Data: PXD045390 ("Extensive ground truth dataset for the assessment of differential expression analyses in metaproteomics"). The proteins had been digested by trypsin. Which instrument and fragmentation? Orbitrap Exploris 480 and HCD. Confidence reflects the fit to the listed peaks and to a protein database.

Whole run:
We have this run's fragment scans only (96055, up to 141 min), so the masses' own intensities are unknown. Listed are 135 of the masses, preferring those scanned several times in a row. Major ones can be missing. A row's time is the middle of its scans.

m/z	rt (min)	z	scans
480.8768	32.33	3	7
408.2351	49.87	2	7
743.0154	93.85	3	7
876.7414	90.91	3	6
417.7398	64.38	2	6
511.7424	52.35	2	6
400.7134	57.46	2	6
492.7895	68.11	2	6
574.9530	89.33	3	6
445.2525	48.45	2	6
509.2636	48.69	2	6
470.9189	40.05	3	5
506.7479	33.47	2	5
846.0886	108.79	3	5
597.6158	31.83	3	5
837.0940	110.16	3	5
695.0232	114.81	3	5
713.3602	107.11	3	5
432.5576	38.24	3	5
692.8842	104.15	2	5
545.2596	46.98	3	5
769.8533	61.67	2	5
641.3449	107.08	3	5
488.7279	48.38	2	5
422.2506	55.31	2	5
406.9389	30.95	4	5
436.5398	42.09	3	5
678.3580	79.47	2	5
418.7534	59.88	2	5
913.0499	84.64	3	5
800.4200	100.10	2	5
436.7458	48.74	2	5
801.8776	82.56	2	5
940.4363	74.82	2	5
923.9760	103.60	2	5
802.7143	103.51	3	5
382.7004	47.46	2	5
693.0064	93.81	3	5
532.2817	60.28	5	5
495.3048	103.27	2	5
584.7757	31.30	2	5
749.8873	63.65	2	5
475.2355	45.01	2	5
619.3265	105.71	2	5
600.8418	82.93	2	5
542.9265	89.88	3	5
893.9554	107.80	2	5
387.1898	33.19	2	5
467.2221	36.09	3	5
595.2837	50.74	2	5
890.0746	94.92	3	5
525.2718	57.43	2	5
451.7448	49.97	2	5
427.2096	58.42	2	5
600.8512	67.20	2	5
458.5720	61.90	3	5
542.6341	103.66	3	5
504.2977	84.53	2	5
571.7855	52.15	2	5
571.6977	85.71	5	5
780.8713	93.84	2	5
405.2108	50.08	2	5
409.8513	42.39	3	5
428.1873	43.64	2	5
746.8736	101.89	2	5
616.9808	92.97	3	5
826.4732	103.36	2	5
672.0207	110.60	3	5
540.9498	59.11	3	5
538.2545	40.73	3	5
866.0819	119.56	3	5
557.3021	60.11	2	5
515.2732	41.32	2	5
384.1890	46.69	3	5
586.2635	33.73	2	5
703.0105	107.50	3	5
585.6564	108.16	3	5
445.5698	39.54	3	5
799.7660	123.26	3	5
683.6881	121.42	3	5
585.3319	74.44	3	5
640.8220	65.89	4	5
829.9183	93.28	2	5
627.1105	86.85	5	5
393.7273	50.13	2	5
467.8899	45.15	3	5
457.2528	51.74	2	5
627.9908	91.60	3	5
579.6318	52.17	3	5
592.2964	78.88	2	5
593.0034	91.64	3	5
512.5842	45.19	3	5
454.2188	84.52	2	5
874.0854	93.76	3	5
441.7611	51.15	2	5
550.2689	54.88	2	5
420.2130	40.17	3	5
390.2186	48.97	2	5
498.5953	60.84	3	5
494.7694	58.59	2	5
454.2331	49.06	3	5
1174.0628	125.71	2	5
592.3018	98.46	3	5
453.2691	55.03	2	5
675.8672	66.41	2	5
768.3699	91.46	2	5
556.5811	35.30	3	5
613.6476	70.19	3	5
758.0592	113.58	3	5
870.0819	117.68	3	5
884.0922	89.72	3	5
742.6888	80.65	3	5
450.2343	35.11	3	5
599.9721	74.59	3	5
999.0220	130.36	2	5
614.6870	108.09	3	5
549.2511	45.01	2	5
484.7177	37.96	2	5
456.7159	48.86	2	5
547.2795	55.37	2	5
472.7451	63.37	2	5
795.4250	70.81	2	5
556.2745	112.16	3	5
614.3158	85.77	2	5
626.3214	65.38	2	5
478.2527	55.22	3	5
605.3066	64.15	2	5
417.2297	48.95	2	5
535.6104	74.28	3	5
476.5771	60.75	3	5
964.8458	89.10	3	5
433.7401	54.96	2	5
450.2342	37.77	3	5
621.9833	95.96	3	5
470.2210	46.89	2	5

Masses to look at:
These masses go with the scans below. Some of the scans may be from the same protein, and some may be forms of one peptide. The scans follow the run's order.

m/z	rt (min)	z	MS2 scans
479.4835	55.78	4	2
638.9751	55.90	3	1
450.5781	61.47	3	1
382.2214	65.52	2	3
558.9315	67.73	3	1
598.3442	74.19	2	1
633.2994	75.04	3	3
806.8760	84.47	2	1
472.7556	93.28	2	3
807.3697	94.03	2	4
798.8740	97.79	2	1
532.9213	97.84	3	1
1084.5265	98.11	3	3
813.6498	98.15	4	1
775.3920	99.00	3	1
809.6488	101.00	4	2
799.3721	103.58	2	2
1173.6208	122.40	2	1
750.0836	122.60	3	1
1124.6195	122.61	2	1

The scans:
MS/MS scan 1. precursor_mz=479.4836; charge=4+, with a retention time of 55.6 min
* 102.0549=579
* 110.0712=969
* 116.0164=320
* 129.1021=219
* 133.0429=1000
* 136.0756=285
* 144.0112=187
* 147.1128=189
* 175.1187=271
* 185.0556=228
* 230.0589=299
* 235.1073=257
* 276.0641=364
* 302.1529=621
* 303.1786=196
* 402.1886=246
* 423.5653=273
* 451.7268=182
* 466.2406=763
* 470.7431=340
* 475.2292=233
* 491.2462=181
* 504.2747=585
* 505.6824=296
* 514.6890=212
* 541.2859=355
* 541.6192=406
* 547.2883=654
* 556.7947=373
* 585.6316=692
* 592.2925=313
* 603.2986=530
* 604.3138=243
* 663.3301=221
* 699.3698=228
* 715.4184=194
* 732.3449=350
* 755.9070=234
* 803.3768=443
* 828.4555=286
Labelled peaks:
a1+	133.0429
immonium H	110.0712
y3+	466.2406
y14+++	585.6316
y13+++	547.2883
y4++	302.1529
y12+++	504.2747
immonium E	102.0549
y4+	603.2986
y6+	803.3768
y9++	556.7947
b2+	276.0641
y5+	732.3449
b10++	592.2925
immonium Y	136.0756
y10+++	423.5653
y1+	175.1187
y6++	402.1886
y12++	755.9070
prec-NH3++++	475.2292
y11++	699.3698
y2+	303.1786
y7++	451.7268
Sequence: C[Carbamidomethyl]DELERPLVAEHYQR
Confidence: almost certain, 99%

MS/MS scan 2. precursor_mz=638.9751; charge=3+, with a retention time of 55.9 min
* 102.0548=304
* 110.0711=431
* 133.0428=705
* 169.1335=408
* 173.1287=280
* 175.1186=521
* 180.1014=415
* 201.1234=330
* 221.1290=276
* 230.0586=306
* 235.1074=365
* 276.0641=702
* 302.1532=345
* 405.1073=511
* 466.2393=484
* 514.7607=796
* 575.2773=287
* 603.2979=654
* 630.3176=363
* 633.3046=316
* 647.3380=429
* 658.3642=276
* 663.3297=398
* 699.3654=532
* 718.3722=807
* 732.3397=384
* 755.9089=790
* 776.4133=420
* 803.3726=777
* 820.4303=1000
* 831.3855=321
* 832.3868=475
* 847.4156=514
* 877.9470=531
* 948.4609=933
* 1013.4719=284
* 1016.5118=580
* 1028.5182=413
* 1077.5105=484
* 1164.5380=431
Same neutral mass as scan 1, at another charge and at about the same time. Shared peaks include that scan's y1+, y3+, y4+, y4++, y5+, y6+, y11++ and y12++.
Labelled peaks:
y13++	820.4303
y12++	755.9089
y6+	803.3726
a1+	133.0428
b2+	276.0641
y4+	603.2979
y11++	699.3654
y14++	877.9470
y1+	175.1186
b3+	405.1073
y3+	466.2393
immonium H	110.0711
y5+	732.3397
y4++	302.1532
prec-NH3+++	633.3046
immonium E	102.0548
b8+	1013.4719
Sequence: C[Carbamidomethyl]DELERPLVAEHYQR
Confidence: almost certain, 99%

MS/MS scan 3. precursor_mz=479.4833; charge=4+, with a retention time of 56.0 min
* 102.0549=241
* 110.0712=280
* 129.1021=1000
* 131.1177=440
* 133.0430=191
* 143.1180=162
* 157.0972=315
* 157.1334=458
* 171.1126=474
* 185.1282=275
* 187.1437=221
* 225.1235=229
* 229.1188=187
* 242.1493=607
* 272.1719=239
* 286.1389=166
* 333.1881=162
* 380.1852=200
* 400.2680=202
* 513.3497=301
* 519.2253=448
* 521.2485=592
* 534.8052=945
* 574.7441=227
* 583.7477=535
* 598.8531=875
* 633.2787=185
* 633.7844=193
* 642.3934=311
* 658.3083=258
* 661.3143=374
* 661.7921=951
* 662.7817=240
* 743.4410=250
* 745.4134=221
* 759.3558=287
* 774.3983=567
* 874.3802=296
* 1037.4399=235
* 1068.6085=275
Labelled peaks:
immonium H	110.0712
immonium E	102.0549
a1+	133.0430
Sequence: C[Carbamidomethyl]DELERPLVAEHYQR
Confidence: about even, 50%
Alternatives: anything else (about even, 50%)
Another precursor seems to contribute: IGVEYDTHGMTGR/3 at m/z 479.23, with b2+ 171.1126, y3+ 333.1881, y5+ 521.2485, y6+ 658.3083, y7+ 759.3558, y8+ 874.3802, y9+ 1037.4399

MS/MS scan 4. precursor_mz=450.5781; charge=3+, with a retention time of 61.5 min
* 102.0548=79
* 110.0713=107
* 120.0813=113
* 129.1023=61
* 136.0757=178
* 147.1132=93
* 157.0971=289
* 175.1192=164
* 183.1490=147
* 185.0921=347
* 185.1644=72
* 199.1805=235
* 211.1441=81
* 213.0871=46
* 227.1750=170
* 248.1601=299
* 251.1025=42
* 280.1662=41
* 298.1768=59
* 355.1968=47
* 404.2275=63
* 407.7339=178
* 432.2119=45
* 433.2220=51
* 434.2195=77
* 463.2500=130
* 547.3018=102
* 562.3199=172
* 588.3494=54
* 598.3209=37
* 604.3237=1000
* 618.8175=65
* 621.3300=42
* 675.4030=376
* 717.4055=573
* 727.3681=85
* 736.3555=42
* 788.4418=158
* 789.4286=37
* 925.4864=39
Labelled peaks:
y1+	175.1192
y8+	788.4418
a2+	183.1490
y9++	463.2500
immonium H	110.0713
b2+	211.1441
immonium E	102.0548
y12++	618.8175
y4+	404.2275
a3+	298.1768
y6+	588.3494
y9+	925.4864
Sequence: IPDVHAEALAASR
Confidence: almost certain, 99%
Another precursor seems to contribute: SPIGLQMR/2 at m/z 451.25, with b2+ 185.0921, b4+ 355.1968, y3+ 434.2195, y4+ 547.3018, y5+ 604.3237, y6+ 717.4055

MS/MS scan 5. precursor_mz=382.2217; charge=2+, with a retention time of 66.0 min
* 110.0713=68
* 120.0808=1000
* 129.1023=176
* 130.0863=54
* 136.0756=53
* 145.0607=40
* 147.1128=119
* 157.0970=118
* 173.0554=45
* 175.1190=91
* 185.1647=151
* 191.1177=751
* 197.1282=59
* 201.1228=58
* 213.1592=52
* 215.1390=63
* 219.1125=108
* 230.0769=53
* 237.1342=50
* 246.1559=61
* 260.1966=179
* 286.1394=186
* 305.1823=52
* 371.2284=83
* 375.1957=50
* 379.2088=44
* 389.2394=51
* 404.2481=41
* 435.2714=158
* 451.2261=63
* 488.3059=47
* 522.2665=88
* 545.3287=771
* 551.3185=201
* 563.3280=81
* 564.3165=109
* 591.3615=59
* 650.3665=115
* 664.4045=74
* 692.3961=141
Labelled peaks:
immonium F	120.0808
y5+	545.3287
a2+	191.1177
internal GVE	286.1394
y2+	260.1966
y1-H2O+	129.1023
y6+	692.3961
y1+	147.1128
internal GV	157.0970
b2+	219.1125
y3-H2O+	371.2284
y1-NH3+	130.0863
y3+	389.2394
y4+	488.3059
Sequence: AFGVELK
Confidence: almost certain, 99%

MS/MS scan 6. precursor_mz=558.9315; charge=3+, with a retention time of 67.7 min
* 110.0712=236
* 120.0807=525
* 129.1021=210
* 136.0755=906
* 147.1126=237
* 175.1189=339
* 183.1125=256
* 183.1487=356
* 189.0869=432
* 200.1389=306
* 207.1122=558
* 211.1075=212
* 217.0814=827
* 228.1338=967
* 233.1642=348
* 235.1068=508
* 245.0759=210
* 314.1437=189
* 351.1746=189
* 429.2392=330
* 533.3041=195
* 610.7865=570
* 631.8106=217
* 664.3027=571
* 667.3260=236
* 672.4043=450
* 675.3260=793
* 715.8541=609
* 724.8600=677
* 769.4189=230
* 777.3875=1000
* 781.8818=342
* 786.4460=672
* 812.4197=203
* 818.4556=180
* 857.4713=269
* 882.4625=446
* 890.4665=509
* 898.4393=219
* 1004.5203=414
Labelled peaks:
a2+	217.0814
y12++	715.8541
y10++	610.7865
y1+	175.1189
y11++	667.3260
b2+	245.0759
Sequence: DEPLASEDLDVC[Carbamidomethyl]RR
Confidence: highly likely, 85%
Alternatives: anything else (less likely, 15%)
Another precursor seems to contribute: VNHPSEILNIGQQVK/3 at m/z 559.31, with y1+ 147.1126, b3+ 351.1746, b6+ 664.3027, y6+ 672.4043, b7+ 777.3875, y7+ 786.4460, b8+ 890.4665

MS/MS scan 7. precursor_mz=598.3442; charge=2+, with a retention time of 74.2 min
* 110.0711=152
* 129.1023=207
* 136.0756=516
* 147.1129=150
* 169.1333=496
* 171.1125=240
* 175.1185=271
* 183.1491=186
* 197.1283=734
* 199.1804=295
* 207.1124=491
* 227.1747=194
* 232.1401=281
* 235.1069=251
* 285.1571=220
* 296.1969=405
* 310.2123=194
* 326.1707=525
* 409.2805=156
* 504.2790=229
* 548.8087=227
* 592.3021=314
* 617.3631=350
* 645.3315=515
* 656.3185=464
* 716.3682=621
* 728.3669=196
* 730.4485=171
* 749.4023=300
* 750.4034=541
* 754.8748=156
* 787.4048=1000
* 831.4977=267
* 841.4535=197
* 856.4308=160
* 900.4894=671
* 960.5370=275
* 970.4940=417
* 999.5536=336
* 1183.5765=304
Labelled peaks:
y9+	787.4048
b2+	197.1283
y10+	900.4894
y8+	716.3682
y7+	645.3315
a2+	169.1333
b3+	296.1969
y11+	999.5536
y2+	232.1401
y1+	175.1185
y12++	548.8087
internal PVI	310.2123
b4+	409.2805
Sequence: VPVIAAGGIADGR
Confidence: almost certain, 98%
Another precursor seems to contribute: LGNPLDPETSLGPM[Oxidation]AHK/3 at m/z 598.30, with y1+ 147.1129, b2+ 171.1125, b3+ 285.1571, y6+ 656.3185, y8+ 856.4308, y11+ 1183.5765

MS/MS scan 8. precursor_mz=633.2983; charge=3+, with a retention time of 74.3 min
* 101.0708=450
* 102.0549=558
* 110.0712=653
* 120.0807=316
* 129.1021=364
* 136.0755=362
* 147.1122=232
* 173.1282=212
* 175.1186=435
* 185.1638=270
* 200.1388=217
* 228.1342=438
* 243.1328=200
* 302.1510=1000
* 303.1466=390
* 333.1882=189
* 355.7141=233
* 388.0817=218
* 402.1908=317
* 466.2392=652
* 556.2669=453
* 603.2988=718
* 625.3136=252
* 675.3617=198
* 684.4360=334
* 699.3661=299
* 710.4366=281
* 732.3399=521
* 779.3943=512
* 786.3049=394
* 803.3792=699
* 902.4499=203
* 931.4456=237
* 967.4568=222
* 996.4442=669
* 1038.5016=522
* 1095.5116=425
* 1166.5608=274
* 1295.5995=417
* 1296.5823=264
Relative to scan 2, the neutral mass is about 17.03 Da lighter. The peaks in common include that scan's y1+, y3+, y4+, y4++, y5+, y6+ and y11++. Shifted by that mass: that scan's b3+ to 388.0817, b8+ to 996.4442.
Labelled peaks:
y4++	302.1510
y4+	603.2988
y6+	803.3792
b8+	996.4442
immonium H	110.0712
y3+	466.2392
immonium E	102.0549
y5+	732.3399
immonium Q	101.0708
y1+	175.1186
b9+	1095.5116
b11+	1295.5995
b6+	786.3049
immonium Y	136.0755
y6++	402.1908
y11++	699.3661
b10+	1166.5608
b3+	388.0817
y7+	902.4499
internal EL	243.1328
Sequence: C[Pyro-carbamidomethyl]DELERPLVAEHYQR
Confidence: more likely than not, 70%
Alternatives: anything else (less likely, 30%)

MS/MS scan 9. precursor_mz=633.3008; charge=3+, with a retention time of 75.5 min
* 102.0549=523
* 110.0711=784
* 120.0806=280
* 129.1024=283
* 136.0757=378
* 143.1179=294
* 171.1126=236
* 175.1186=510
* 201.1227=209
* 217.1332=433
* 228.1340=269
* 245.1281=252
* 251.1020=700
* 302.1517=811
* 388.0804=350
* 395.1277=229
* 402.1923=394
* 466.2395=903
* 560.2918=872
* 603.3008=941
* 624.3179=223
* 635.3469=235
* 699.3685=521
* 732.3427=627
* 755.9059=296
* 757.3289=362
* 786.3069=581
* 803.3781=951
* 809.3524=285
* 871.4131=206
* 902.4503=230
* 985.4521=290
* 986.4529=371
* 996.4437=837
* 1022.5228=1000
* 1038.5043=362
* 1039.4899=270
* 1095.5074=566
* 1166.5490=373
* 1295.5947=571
Relative to scan 2, this peptide measures about 17.02 Da lighter. Shared peaks include that scan's y1+, y3+, y4+, y4++, y5+, y6+, y11++ and y12++. Moved by the same mass: scan 2's b3+ to 388.0804, b8+ to 996.4437.
Labelled peaks:
y6+	803.3781
y4+	603.3008
y3+	466.2395
b8+	996.4437
y4++	302.1517
immonium H	110.0711
y5+	732.3427
b6+	786.3069
b11+	1295.5947
b9+	1095.5074
immonium E	102.0549
y11++	699.3685
y1+	175.1186
y6++	402.1923
immonium Y	136.0757
b10+	1166.5490
b3+	388.0804
y12++	755.9059
internal VA-CO	143.1179
internal VA	171.1126
y7+	902.4503
Sequence: C[Pyro-carbamidomethyl]DELERPLVAEHYQR
Confidence: more likely than not, 70%
Alternatives: anything else (less likely, 30%)

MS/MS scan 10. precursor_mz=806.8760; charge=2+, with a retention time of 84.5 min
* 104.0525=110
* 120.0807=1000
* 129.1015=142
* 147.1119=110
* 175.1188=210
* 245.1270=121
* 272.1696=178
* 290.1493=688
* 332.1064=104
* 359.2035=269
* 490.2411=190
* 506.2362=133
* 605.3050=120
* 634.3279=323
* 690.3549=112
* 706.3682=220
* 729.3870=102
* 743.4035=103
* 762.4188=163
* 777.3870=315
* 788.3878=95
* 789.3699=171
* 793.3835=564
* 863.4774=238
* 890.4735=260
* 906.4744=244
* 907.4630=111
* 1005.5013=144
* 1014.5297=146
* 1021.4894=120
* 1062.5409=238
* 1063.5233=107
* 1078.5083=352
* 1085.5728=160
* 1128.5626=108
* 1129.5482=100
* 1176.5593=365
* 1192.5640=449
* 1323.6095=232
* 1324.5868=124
Labelled peaks:
immonium F	120.0807
b3+	290.1493
y7+	793.3835
y11+	1192.5640
y10+	1078.5083
y3+	359.2035
y8+	906.4744
y12+	1323.6095
y6+	706.3682
y1+	175.1188
y2+	272.1696
y4+	506.2362
y9+	1021.4894
y5+	605.3050
immonium M	104.0525
y11-CH4SO+	1128.5626
y7-CH4SO+	729.3870
Sequence: AAFMNGDLSTVM[Oxidation]SPR
Confidence: almost certain, 99%

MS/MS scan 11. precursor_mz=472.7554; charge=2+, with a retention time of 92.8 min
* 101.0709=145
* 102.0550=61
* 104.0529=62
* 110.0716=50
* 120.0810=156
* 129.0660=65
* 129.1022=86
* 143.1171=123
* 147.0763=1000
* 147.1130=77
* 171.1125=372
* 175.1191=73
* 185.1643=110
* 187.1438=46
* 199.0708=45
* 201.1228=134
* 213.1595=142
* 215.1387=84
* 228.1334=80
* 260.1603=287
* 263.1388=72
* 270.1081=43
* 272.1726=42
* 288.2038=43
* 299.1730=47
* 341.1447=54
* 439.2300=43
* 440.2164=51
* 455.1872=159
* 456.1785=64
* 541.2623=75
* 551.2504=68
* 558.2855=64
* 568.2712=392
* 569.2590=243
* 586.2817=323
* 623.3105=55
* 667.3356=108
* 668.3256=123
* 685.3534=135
Labelled peaks:
y2+	147.0763
b6-H2O+	568.2712
internal LG	171.1125
b6+	586.2817
y3+	260.1603
b6-NH3+	569.2590
b5-H2O+	455.1872
internal IV	213.1595
b7+	685.3534
internal LG-CO	143.1171
b7-NH3+	668.3256
internal IV-CO	185.1643
b7-H2O+	667.3356
internal NI	228.1334
y2-H2O+	129.0660
a6+	558.2855
b5-NH3+	456.1785
a1+	102.0550
b4-H2O+	341.1447
internal ANI	299.1730
b2-H2O+	199.0708
b3-H2O+	270.1081
Sequence: ESAANIVLGA
Confidence: highly likely, 90%

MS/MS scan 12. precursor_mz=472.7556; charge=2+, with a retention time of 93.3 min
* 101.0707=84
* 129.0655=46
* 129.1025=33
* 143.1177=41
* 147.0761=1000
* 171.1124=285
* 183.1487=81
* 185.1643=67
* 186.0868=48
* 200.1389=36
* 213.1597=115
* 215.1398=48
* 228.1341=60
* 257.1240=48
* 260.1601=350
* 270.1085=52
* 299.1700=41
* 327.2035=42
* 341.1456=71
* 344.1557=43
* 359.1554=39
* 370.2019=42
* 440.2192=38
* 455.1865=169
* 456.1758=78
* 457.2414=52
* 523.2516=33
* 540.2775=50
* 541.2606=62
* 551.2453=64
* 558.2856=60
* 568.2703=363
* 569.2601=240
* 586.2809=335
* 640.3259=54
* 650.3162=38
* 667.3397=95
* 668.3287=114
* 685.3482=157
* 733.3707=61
Same precursor as scan 11 and at about the same time. Shared peaks include scan 11's b6+, b7+, y2+ and y3+.
Labelled peaks:
y2+	147.0761
b6-H2O+	568.2703
y3+	260.1601
b6+	586.2809
internal LG	171.1124
b6-NH3+	569.2601
b5-H2O+	455.1865
b7+	685.3482
internal IV	213.1597
b7-NH3+	668.3287
b7-H2O+	667.3397
b5-NH3+	456.1758
b4-H2O+	341.1456
internal IV-CO	185.1643
a6+	558.2856
internal NI	228.1341
b3-H2O+	270.1085
internal AAN	257.1240
internal AN	186.0868
y2-H2O+	129.0655
internal SAAN	344.1557
internal NIV	327.2035
internal LG-CO	143.1177
internal ANI	299.1700
b4+	359.1554
internal NI-CO	200.1389
Sequence: ESAANIVLGA
Confidence: highly likely, 90%

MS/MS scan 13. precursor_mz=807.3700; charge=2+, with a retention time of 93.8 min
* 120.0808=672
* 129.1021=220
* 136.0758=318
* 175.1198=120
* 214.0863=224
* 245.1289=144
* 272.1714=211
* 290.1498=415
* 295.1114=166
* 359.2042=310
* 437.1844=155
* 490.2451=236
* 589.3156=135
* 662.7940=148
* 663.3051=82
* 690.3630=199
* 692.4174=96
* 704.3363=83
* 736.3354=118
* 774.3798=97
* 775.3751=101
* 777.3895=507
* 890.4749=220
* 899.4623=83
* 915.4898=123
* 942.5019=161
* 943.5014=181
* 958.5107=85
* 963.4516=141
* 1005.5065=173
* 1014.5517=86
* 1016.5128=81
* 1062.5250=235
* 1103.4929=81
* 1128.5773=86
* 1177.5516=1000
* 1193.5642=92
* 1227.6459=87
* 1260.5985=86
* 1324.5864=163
Against scan 10, this peptide measures about 0.99 Da heavier. Shared peaks include scan 10's b3+, y1+, y2+ and y3+. Shifted by that mass: that scan's y12+ to 1324.5864.
Labelled peaks:
y11+	1177.5516
immonium F	120.0808
y7+	777.3895
b3+	290.1498
y3+	359.2042
y4+	490.2451
y10+	1062.5250
y8+	890.4749
y2+	272.1714
y6+	690.3630
y9+	1005.5065
internal FM[Oxidation]	295.1114
y12+	1324.5864
b4+	437.1844
y12++	662.7940
y5+	589.3156
y1+	175.1198
y13++	736.3354
prec-CH4SO++	775.3751
y13-CH4SO++	704.3363
Sequence: AAFM[Oxidation]N[Deamidated]GDLSTVMSPR
Confidence: almost certain, 99%

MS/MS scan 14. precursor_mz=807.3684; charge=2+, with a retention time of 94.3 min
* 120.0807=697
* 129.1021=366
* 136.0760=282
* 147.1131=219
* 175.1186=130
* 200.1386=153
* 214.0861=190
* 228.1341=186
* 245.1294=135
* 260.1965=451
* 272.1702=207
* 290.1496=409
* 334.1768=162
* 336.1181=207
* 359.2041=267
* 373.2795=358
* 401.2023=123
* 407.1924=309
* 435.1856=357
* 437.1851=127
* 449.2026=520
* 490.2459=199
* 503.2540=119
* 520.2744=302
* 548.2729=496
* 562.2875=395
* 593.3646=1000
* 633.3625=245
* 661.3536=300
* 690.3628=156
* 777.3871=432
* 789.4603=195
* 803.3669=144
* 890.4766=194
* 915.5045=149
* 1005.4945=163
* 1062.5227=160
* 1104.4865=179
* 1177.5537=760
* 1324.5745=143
The same precursor as scan 13 and at about the same time. Recurring here: that scan's y4+, y6+, y7+, y8+, y9+, y10+, y11+ and y12+.
Labelled peaks:
y11+	1177.5537
immonium F	120.0807
y7+	777.3871
b3+	290.1496
y3+	359.2041
y2+	272.1702
y4+	490.2459
y8+	890.4766
y9+	1005.4945
y10+	1062.5227
y6+	690.3628
y12+	1324.5745
y1+	175.1186
b4+	437.1851
y9++	503.2540
Sequence: AAFM[Oxidation]N[Deamidated]GDLSTVMSPR
Confidence: almost certain, 99%

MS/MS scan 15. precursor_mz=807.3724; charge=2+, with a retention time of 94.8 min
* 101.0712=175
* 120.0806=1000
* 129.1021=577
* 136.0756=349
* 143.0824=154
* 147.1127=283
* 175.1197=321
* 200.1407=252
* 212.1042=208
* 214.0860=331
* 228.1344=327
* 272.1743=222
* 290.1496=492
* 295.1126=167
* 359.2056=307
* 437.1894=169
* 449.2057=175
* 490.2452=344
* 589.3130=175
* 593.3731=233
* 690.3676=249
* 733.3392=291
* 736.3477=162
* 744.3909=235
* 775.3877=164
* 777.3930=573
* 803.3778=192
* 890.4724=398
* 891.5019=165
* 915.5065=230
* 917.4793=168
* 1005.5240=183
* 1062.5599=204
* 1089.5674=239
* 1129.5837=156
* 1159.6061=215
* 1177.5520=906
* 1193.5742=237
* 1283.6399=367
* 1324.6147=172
Same precursor as scan 13. Recurring here: scan 13's y2+, y3+, y4+, y5+, y6+, y7+, y8+ and y11+.
Labelled peaks:
immonium F	120.0806
y11+	1177.5520
y7+	777.3930
b3+	290.1496
y8+	890.4724
y4+	490.2452
y1+	175.1197
y3+	359.2056
y6+	690.3676
y2+	272.1743
y5+	589.3130
b4+	437.1894
internal FM[Oxidation]	295.1126
b2+	143.0824
Sequence: AAFM[Oxidation]N[Deamidated]GDLSTVMSPR
Confidence: highly likely, 90%

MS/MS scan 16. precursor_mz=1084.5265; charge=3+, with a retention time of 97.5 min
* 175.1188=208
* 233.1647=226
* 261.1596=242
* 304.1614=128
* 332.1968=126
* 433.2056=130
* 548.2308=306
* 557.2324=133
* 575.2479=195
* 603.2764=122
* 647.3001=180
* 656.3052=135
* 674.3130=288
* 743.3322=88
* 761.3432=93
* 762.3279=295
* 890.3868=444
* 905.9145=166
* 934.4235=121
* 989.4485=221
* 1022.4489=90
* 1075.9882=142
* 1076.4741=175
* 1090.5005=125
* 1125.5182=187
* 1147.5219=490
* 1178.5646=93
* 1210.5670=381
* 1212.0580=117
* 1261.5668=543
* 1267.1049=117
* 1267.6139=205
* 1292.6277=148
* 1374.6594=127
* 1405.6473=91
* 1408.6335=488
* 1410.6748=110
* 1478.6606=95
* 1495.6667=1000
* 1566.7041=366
Labelled peaks:
y22++	1210.5670
b2+	261.1596
a2+	233.1647
y1+	175.1188
y23++ M+1	1267.6139
y20++	1125.5182
y25++	1374.6594
b3+	332.1968
y23++	1267.1049
y22-CH4SO++	1178.5646
y12+	1405.6473
Sequence: LFATANTIGLGDTTGLYHGTQQINQAQM[Oxidation]DR
Confidence: highly likely, 90%
Another precursor seems to contribute: VSDGPFASFNGTVQDVDEER/2 at m/z 1084.99, with y2+ 304.1614, y3+ 433.2056, y4+ 548.2308, b6+ 603.2764, y5+ 647.3001, b7+ 674.3130, b8+ 761.3432, y6+ 762.3279, y7+ 890.3868, y8+ 989.4485, y9+ 1090.5005, y10+ 1147.5219, y11+ 1261.5668, y12+ 1408.6335, y13+ 1495.6667, y14+ 1566.7041

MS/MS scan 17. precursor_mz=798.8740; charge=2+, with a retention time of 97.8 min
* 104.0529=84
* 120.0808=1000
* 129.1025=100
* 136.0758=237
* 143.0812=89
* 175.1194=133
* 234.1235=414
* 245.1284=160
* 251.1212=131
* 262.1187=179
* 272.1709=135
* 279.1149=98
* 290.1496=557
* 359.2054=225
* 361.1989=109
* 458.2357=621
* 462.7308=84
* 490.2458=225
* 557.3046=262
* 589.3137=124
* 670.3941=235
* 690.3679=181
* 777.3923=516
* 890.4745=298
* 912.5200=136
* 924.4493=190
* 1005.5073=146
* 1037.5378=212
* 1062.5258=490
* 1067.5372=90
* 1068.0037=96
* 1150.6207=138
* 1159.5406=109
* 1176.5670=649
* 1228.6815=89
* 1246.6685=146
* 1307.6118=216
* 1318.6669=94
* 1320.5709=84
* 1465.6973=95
Against scan 10, the neutral mass is about 16.00 Da lighter. The peaks in common include that scan's b3+, y1+, y2+ and y3+. Moved by the same mass: that scan's y5+ to 589.3137, y6+ to 690.3679, y7+ to 777.3923, y8+ to 890.4745, y9+ to 1005.5073.
Labelled peaks:
immonium F	120.0808
y11+	1176.5670
b3+	290.1496
y7+	777.3923
y10+	1062.5258
y8+	890.4745
y3+	359.2054
y4+	490.2458
y12+	1307.6118
y6+	690.3679
y9+	1005.5073
y2+	272.1709
y1+	175.1194
internal FM-CO	251.1212
y5+	589.3137
y11-NH3+	1159.5406
internal FM	279.1149
b2+	143.0812
immonium M	104.0529
Sequence: AAFMNGDLSTVMSPR
Confidence: highly likely, 90%
Another precursor seems to contribute: NFTTGNSHAFGGEYLELVPGER/3 at m/z 799.05, with b2+ 262.1187, y4+ 458.2357, y5+ 557.3046, y6+ 670.3941, y8+ 912.5200, y12+ 1318.6669, b13+ 1320.5709

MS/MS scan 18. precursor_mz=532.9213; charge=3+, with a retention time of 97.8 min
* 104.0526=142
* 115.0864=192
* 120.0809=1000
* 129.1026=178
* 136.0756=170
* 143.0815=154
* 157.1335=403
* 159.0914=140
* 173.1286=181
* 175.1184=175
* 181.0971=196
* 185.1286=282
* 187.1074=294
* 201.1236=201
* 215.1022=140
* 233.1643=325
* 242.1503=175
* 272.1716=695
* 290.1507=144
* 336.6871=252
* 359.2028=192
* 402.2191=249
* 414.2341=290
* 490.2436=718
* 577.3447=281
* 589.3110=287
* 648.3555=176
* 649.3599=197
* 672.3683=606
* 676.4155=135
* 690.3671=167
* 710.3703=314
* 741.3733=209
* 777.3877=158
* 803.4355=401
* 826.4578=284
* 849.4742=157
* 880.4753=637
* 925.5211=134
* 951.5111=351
Same neutral mass as scan 17, in a different charge state and at about the same time. Shared peaks include scan 17's b3+, y1+, y2+, y3+, y4+, y5+, y6+ and y7+.
Labelled peaks:
immonium F	120.0809
y4+	490.2436
y2+	272.1716
y5+	589.3110
y3+	359.2028
a2+	115.0864
y1+	175.1184
y6+	690.3671
y7+	777.3877
b2+	143.0815
b3+	290.1507
immonium M	104.0526
Sequence: AAFMNGDLSTVMSPR
Confidence: almost certain, 99%
Another precursor seems to contribute: LAGLSLDFTK/2 at m/z 532.80, with b2+ 185.1286, b3+ 242.1503, y6+ 710.3703, y8+ 880.4753, y9+ 951.5111

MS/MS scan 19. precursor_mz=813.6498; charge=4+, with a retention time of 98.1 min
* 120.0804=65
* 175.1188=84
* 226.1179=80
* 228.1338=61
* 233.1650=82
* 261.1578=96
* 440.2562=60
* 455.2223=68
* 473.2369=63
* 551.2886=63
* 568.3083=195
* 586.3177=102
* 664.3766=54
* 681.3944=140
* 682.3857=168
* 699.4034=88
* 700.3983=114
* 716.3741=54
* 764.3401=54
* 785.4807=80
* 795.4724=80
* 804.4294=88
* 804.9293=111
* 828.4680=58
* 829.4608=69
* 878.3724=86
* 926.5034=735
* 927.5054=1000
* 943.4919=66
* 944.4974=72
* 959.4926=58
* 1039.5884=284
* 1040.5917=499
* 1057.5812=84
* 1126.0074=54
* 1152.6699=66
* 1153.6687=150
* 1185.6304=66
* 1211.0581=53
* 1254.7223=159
Labelled peaks:
b2+	261.1578
y7+	878.3724
y1+	175.1188
a2+	233.1650
b19-H2O++	943.4919
immonium F	120.0804
y6+	764.3401
Sequence: LFATANTIGLGDTTGLYHGTQQINQAQM[Oxidation]DR
Confidence: about even, 60%
Alternatives: anything else (about even, 40%)
Another precursor seems to contribute: GSVQTIIPLGENGALR/2 at m/z 812.96, with b5+ 473.2369, b6+ 586.3177, b7+ 699.4034, y9+ 926.5034, y10+ 1039.5884, y11+ 1152.6699

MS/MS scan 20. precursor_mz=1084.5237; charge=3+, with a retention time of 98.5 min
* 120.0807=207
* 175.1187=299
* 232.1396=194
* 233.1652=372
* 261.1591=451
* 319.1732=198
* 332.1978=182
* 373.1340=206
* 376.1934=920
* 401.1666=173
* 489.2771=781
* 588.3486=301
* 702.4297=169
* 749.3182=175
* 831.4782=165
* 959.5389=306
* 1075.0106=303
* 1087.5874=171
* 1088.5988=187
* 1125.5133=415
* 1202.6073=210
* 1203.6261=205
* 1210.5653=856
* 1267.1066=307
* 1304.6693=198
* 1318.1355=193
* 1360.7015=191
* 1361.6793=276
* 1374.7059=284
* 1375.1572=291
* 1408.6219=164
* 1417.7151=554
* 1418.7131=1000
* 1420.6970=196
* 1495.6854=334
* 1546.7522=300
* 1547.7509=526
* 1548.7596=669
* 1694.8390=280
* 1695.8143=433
The same precursor as scan 16. Shared peaks include that scan's b2+, b3+, y1+, y20++, y22++ and y23++.
Labelled peaks:
y22++	1210.5653
b2+	261.1591
y20++	1125.5133
a2+	233.1652
y23++	1267.1066
y1+	175.1187
immonium F	120.0807
b3+	332.1978
Sequence: LFATANTIGLGDTTGLYHGTQQINQAQM[Oxidation]DR
Confidence: about even, 60%
Alternatives: anything else (about even, 40%)

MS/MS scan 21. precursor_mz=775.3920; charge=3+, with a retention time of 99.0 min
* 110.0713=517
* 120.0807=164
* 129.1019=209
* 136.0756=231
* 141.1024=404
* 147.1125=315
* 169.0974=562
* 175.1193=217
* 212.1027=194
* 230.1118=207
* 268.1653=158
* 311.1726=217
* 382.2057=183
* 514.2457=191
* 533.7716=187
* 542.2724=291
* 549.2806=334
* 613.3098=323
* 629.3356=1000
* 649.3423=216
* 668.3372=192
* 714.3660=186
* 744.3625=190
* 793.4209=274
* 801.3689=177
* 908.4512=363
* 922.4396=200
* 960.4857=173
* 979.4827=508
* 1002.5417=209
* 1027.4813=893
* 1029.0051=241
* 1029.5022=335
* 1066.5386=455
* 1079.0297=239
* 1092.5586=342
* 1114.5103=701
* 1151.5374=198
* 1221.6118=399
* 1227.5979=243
Labelled peaks:
y6+	629.3356
y10+	1027.4813
y11+	1114.5103
b2+	169.0974
immonium H	110.0713
a2+	141.1024
y19++ M+1	1029.5022
b10++	549.2806
y12+	1227.5979
y19++	1029.0051
internal PVN	311.1726
y1+	175.1193
b12++	649.3423
y17++	922.4396
y10++	514.2457
y7+	744.3625
b4+	382.2057
b9+	960.4857
immonium F	120.0807
b3+	268.1653
Sequence: APVNVNFFAHLSPADDPSAQAR
Confidence: highly likely, 90%

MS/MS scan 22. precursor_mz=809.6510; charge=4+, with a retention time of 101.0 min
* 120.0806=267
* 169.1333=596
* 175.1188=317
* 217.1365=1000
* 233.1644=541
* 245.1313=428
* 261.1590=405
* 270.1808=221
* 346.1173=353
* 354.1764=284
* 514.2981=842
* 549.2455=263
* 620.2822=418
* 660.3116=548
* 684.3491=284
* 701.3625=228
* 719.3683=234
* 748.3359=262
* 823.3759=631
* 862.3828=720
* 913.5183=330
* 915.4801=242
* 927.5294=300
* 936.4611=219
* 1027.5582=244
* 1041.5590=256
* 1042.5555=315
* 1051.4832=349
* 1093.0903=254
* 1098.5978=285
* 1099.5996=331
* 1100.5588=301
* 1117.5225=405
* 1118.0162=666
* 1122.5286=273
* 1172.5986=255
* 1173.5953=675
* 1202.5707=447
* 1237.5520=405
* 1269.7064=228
Relative to scan 16, this peptide measures about 15.98 Da lighter. Recurring here: that scan's b2+ and y1+. Moved by the same mass, divided by the ion's charge: scan 16's y20++ to 1117.5225, y22++ to 1202.5707.
Labelled peaks:
y7+	862.3828
y20++ M+1	1118.0162
a2+	233.1644
y22++	1202.5707
y5+	620.2822
y20++	1117.5225
b2+	261.1590
y1+	175.1188
b11-NH3+	1042.5555
immonium F	120.0806
y4+	549.2455
y6+	748.3359
b11-H2O+	1041.5590
b7+	719.3683
b7-H2O+	701.3625
Sequence: LFATANTIGLGDTTGLYHGTQQINQAQMDR
Confidence: highly likely, 90%
Another precursor seems to contribute: VGILDADIYGPSM[Oxidation]PR/2 at m/z 810.41, with b3+ 270.1808, y6+ 660.3116, y7+ 823.3759, y8+ 936.4611, y9+ 1051.4832, y10+ 1122.5286, y11+ 1237.5520

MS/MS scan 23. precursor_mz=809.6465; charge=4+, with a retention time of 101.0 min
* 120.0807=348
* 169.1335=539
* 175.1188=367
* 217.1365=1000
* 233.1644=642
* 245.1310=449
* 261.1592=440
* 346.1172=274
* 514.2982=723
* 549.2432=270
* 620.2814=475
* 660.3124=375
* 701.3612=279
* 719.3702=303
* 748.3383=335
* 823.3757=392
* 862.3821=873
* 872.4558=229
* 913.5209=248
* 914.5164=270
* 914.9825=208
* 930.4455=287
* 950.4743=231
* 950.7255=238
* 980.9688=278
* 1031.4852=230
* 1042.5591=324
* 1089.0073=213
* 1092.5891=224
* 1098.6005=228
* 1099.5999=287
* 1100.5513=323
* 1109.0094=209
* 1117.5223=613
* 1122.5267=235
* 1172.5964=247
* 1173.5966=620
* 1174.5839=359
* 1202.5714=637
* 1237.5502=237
Same precursor as scan 22 and at about the same time. The peaks in common include scan 22's b7+, y1+, y4+, y5+, y6+, y7+, y20++ and y22++.
Labelled peaks:
y7+	862.3821
a2+	233.1644
y22++	1202.5714
y20++	1117.5223
y5+	620.2814
b2+	261.1592
y1+	175.1188
immonium F	120.0807
y6+	748.3383
b11-NH3+	1042.5591
b7+	719.3702
y16++	930.4455
b7-H2O+	701.3612
y17++	980.9688
y4+	549.2432
y18++	1031.4852
b9-NH3+	872.4558
y19++	1089.0073
y20-NH3++	1109.0094
Sequence: LFATANTIGLGDTTGLYHGTQQINQAQMDR
Confidence: highly likely, 90%
Another precursor seems to contribute: VGILDADIYGPSM[Oxidation]PR/2 at m/z 810.41, with y6+ 660.3124, y7+ 823.3757, y10+ 1122.5267, y11+ 1237.5502

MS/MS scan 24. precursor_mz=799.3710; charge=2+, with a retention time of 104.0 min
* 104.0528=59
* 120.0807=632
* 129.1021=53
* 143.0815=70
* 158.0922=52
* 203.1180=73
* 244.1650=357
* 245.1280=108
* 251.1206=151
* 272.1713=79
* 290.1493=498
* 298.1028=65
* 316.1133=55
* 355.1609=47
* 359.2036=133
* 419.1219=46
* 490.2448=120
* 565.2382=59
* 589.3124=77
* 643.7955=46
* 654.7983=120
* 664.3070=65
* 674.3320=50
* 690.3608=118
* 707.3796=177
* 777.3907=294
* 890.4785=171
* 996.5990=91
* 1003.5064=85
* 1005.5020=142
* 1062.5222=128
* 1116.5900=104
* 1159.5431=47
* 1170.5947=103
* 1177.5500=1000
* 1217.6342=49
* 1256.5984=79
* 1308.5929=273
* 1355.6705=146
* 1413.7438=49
Relative to scan 18, the neutral mass is about 0.99 Da heavier. Recurring here: that scan's b2+, b3+, y2+, y3+, y4+, y5+, y6+ and y7+.
Labelled peaks:
y11+	1177.5500
immonium F	120.0807
b3+	290.1493
y7+	777.3907
y12+	1308.5929
y8+	890.4785
y9+	1005.5020
y3+	359.2036
y10+	1062.5222
y4+	490.2448
y12++	654.7983
y6+	690.3608
y2+	272.1713
y5+	589.3124
b2+	143.0815
immonium M	104.0528
y1-NH3+	158.0922
y11-H2O+	1159.5431
internal MN[Deamidated]GD	419.1219
Sequence: AAFMN[Deamidated]GDLSTVMSPR
Confidence: almost certain, 99%

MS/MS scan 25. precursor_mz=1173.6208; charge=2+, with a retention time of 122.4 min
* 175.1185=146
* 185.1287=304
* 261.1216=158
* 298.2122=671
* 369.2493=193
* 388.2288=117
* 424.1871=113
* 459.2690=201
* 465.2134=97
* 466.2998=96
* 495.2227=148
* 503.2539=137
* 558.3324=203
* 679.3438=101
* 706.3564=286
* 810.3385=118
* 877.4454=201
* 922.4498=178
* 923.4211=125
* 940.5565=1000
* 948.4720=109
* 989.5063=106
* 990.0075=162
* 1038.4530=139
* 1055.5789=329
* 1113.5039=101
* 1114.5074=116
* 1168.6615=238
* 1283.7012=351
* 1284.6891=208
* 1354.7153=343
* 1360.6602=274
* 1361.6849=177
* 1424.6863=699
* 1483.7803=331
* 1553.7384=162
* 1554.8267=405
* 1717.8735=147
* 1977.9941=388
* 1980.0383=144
Labelled peaks:
y10+	940.5565
b3+	298.2122
y16+	1554.8267
y19+	1977.9941
y13+	1283.7012
y14+	1354.7153
y15+	1483.7803
y11+	1055.5789
b2+	185.1287
y12+	1168.6615
y6+	558.3324
y5+	459.2690
b4+	369.2493
y19++ M+1	990.0075
internal PY	261.1216
internal APYY	495.2227
y17+	1717.8735
y1+	175.1185
y4+	388.2288
internal PYY	424.1871
y19++	989.5063
b5+	466.2998
Sequence: ALLAPYYAEADLDPATIVAGGVR
Confidence: almost certain, 99%

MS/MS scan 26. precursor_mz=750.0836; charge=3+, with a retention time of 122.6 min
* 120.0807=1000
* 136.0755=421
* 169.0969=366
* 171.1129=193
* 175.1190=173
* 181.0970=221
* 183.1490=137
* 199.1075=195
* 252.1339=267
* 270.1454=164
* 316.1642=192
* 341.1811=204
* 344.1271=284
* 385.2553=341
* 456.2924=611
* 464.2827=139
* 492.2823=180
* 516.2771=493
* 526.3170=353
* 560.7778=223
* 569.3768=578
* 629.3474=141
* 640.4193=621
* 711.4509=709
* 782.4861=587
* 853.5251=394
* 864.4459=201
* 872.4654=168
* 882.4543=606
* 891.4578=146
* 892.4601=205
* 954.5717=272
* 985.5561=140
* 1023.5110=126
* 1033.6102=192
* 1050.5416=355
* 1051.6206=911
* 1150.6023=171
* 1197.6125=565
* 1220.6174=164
Labelled peaks:
immonium F	120.0807
y11+	1051.6206
y7+	711.4509
y6+	640.4193
y4+	456.2924
b9+	882.4543
y8+	782.4861
y5+	569.3768
b12+	1197.6125
y9+	853.5251
internal PA	169.0969
b11+	1050.5416
y11++	526.3170
y3+	385.2553
y10+	954.5717
internal PTA-H2O	252.1339
internal PT-H2O	181.0970
internal PTAA	341.1811
b9-H2O+	864.4459
internal PT	199.1075
internal LG	171.1129
internal PAF	316.1642
y11-H2O+	1033.6102
b5-H2O+	492.2823
y1+	175.1190
internal PTA	270.1454
Sequence: ELGPISEGVPAFPTAAAALAPIR
Confidence: almost certain, 99%

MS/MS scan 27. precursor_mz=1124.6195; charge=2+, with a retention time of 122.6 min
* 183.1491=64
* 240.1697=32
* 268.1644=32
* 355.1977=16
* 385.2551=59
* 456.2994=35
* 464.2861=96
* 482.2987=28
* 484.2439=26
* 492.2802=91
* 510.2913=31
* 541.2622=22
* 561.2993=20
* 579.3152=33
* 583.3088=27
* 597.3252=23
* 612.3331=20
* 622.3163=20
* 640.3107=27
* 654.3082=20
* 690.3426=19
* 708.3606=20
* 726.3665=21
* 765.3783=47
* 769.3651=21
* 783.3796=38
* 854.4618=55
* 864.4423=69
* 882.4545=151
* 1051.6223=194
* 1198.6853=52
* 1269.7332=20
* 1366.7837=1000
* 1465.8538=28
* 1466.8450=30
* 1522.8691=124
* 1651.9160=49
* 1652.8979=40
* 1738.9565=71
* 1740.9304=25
Same neutral mass as scan 26, at another charge and at about the same time. Recurring here: that scan's b9+, y3+, y4+ and y11+.
Labelled peaks:
y14+	1366.7837
y11+	1051.6223
b9+	882.4545
y16+	1522.8691
b5-H2O+	492.2802
y18+	1738.9565
b9-H2O+	864.4423
y3+	385.2551
a9+	854.4618
y12+	1198.6853
y17+	1651.9160
b8-H2O+	765.3783
b8+	783.3796
y4+	456.2994
b6-H2O+	579.3152
internal LGP	268.1644
b5+	510.2913
y15+ M+1	1466.8450
y15+	1465.8538
a5+	482.2987
internal PISEGV	583.3088
b6+	597.3252
b7+	726.3665
y13+	1269.7332
b7-H2O+	708.3606
internal GPIS	355.1977
Sequence: ELGPISEGVPAFPTAAAALAPIR
Confidence: highly likely, 90%

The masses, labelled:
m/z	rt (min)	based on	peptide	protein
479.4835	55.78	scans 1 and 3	C[Carbamidomethyl]DELERPLVAEHYQR	Cobaltochelatase subunit CobS (A0A7Z0E032)
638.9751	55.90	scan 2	C[Carbamidomethyl]DELERPLVAEHYQR	Cobaltochelatase subunit CobS (A0A7Z0E032)
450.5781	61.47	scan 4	IPDVHAEALAASR	Nitronate monooxygenase (Q1MGX7)
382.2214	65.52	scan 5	AFGVELK	Cobaltochelatase subunit CobS (A0A7Z0E032)
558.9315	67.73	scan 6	DEPLASEDLDVC[Carbamidomethyl]RR	-
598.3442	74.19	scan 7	VPVIAAGGIADGR	Nitronate monooxygenase (Q1MGX7)
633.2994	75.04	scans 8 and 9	C[Pyro-carbamidomethyl]DELERPLVAEHYQR (uncertain)	Cobaltochelatase subunit CobS (A0A7Z0E032), if the peptide is right
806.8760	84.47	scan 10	AAFMNGDLSTVM[Oxidation]SPR	Cobaltochelatase subunit CobS (A0A7Z0E032)
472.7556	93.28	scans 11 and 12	ESAANIVLGA	Cobaltochelatase subunit CobS (A0A7Z0E032)
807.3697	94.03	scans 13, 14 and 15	AAFM[Oxidation]N[Deamidated]GDLSTVMSPR	Cobaltochelatase subunit CobS (A0A7Z0E032)
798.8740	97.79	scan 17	AAFMNGDLSTVMSPR	Cobaltochelatase subunit CobS (A0A7Z0E032)
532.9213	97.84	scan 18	AAFMNGDLSTVMSPR	Cobaltochelatase subunit CobS (A0A7Z0E032)
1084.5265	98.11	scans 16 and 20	LFATANTIGLGDTTGLYHGTQQINQAQM[Oxidation]DR	Cobaltochelatase subunit CobS (A0A7Z0E032)
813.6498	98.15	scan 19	LFATANTIGLGDTTGLYHGTQQINQAQM[Oxidation]DR (uncertain)	Cobaltochelatase subunit CobS (A0A7Z0E032), if the peptide is right
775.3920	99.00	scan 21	APVNVNFFAHLSPADDPSAQAR	Nitronate monooxygenase (Q1MGX7)
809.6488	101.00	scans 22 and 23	LFATANTIGLGDTTGLYHGTQQINQAQMDR	Cobaltochelatase subunit CobS (A0A7Z0E032)
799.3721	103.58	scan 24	AAFMN[Deamidated]GDLSTVMSPR	Cobaltochelatase subunit CobS (A0A7Z0E032)
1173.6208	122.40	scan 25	ALLAPYYAEADLDPATIVAGGVR	Nitronate monooxygenase (Q1MGX7)
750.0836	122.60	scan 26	ELGPISEGVPAFPTAAAALAPIR	Nitronate monooxygenase (Q1MGX7)
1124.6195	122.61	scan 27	ELGPISEGVPAFPTAAAALAPIR	Nitronate monooxygenase (Q1MGX7)

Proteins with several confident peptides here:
- Scans 1, 2, 5, 10, 11, 12, 13, 14, 15, 16, 17, 18, 22, 23 and 24: 5 peptides of Cobaltochelatase subunit CobS (GGI64_003585, A0A7Z0E032, Rhizobium leguminosarum). These scans cover residues 197-226, 274-288 and 315-346 of its 346 residues. Scans 3, 8, 9, 19 and 20 may belong here too.
- Scans 4, 7, 21, 25, 26 and 27: 5 peptides of Nitronate monooxygenase (RL2298, Q1MGX7, Rhizobium johnstonii). These scans cover residues 73-94, 97-119, 219-231, 258-270 and 295-317 of its 366 residues.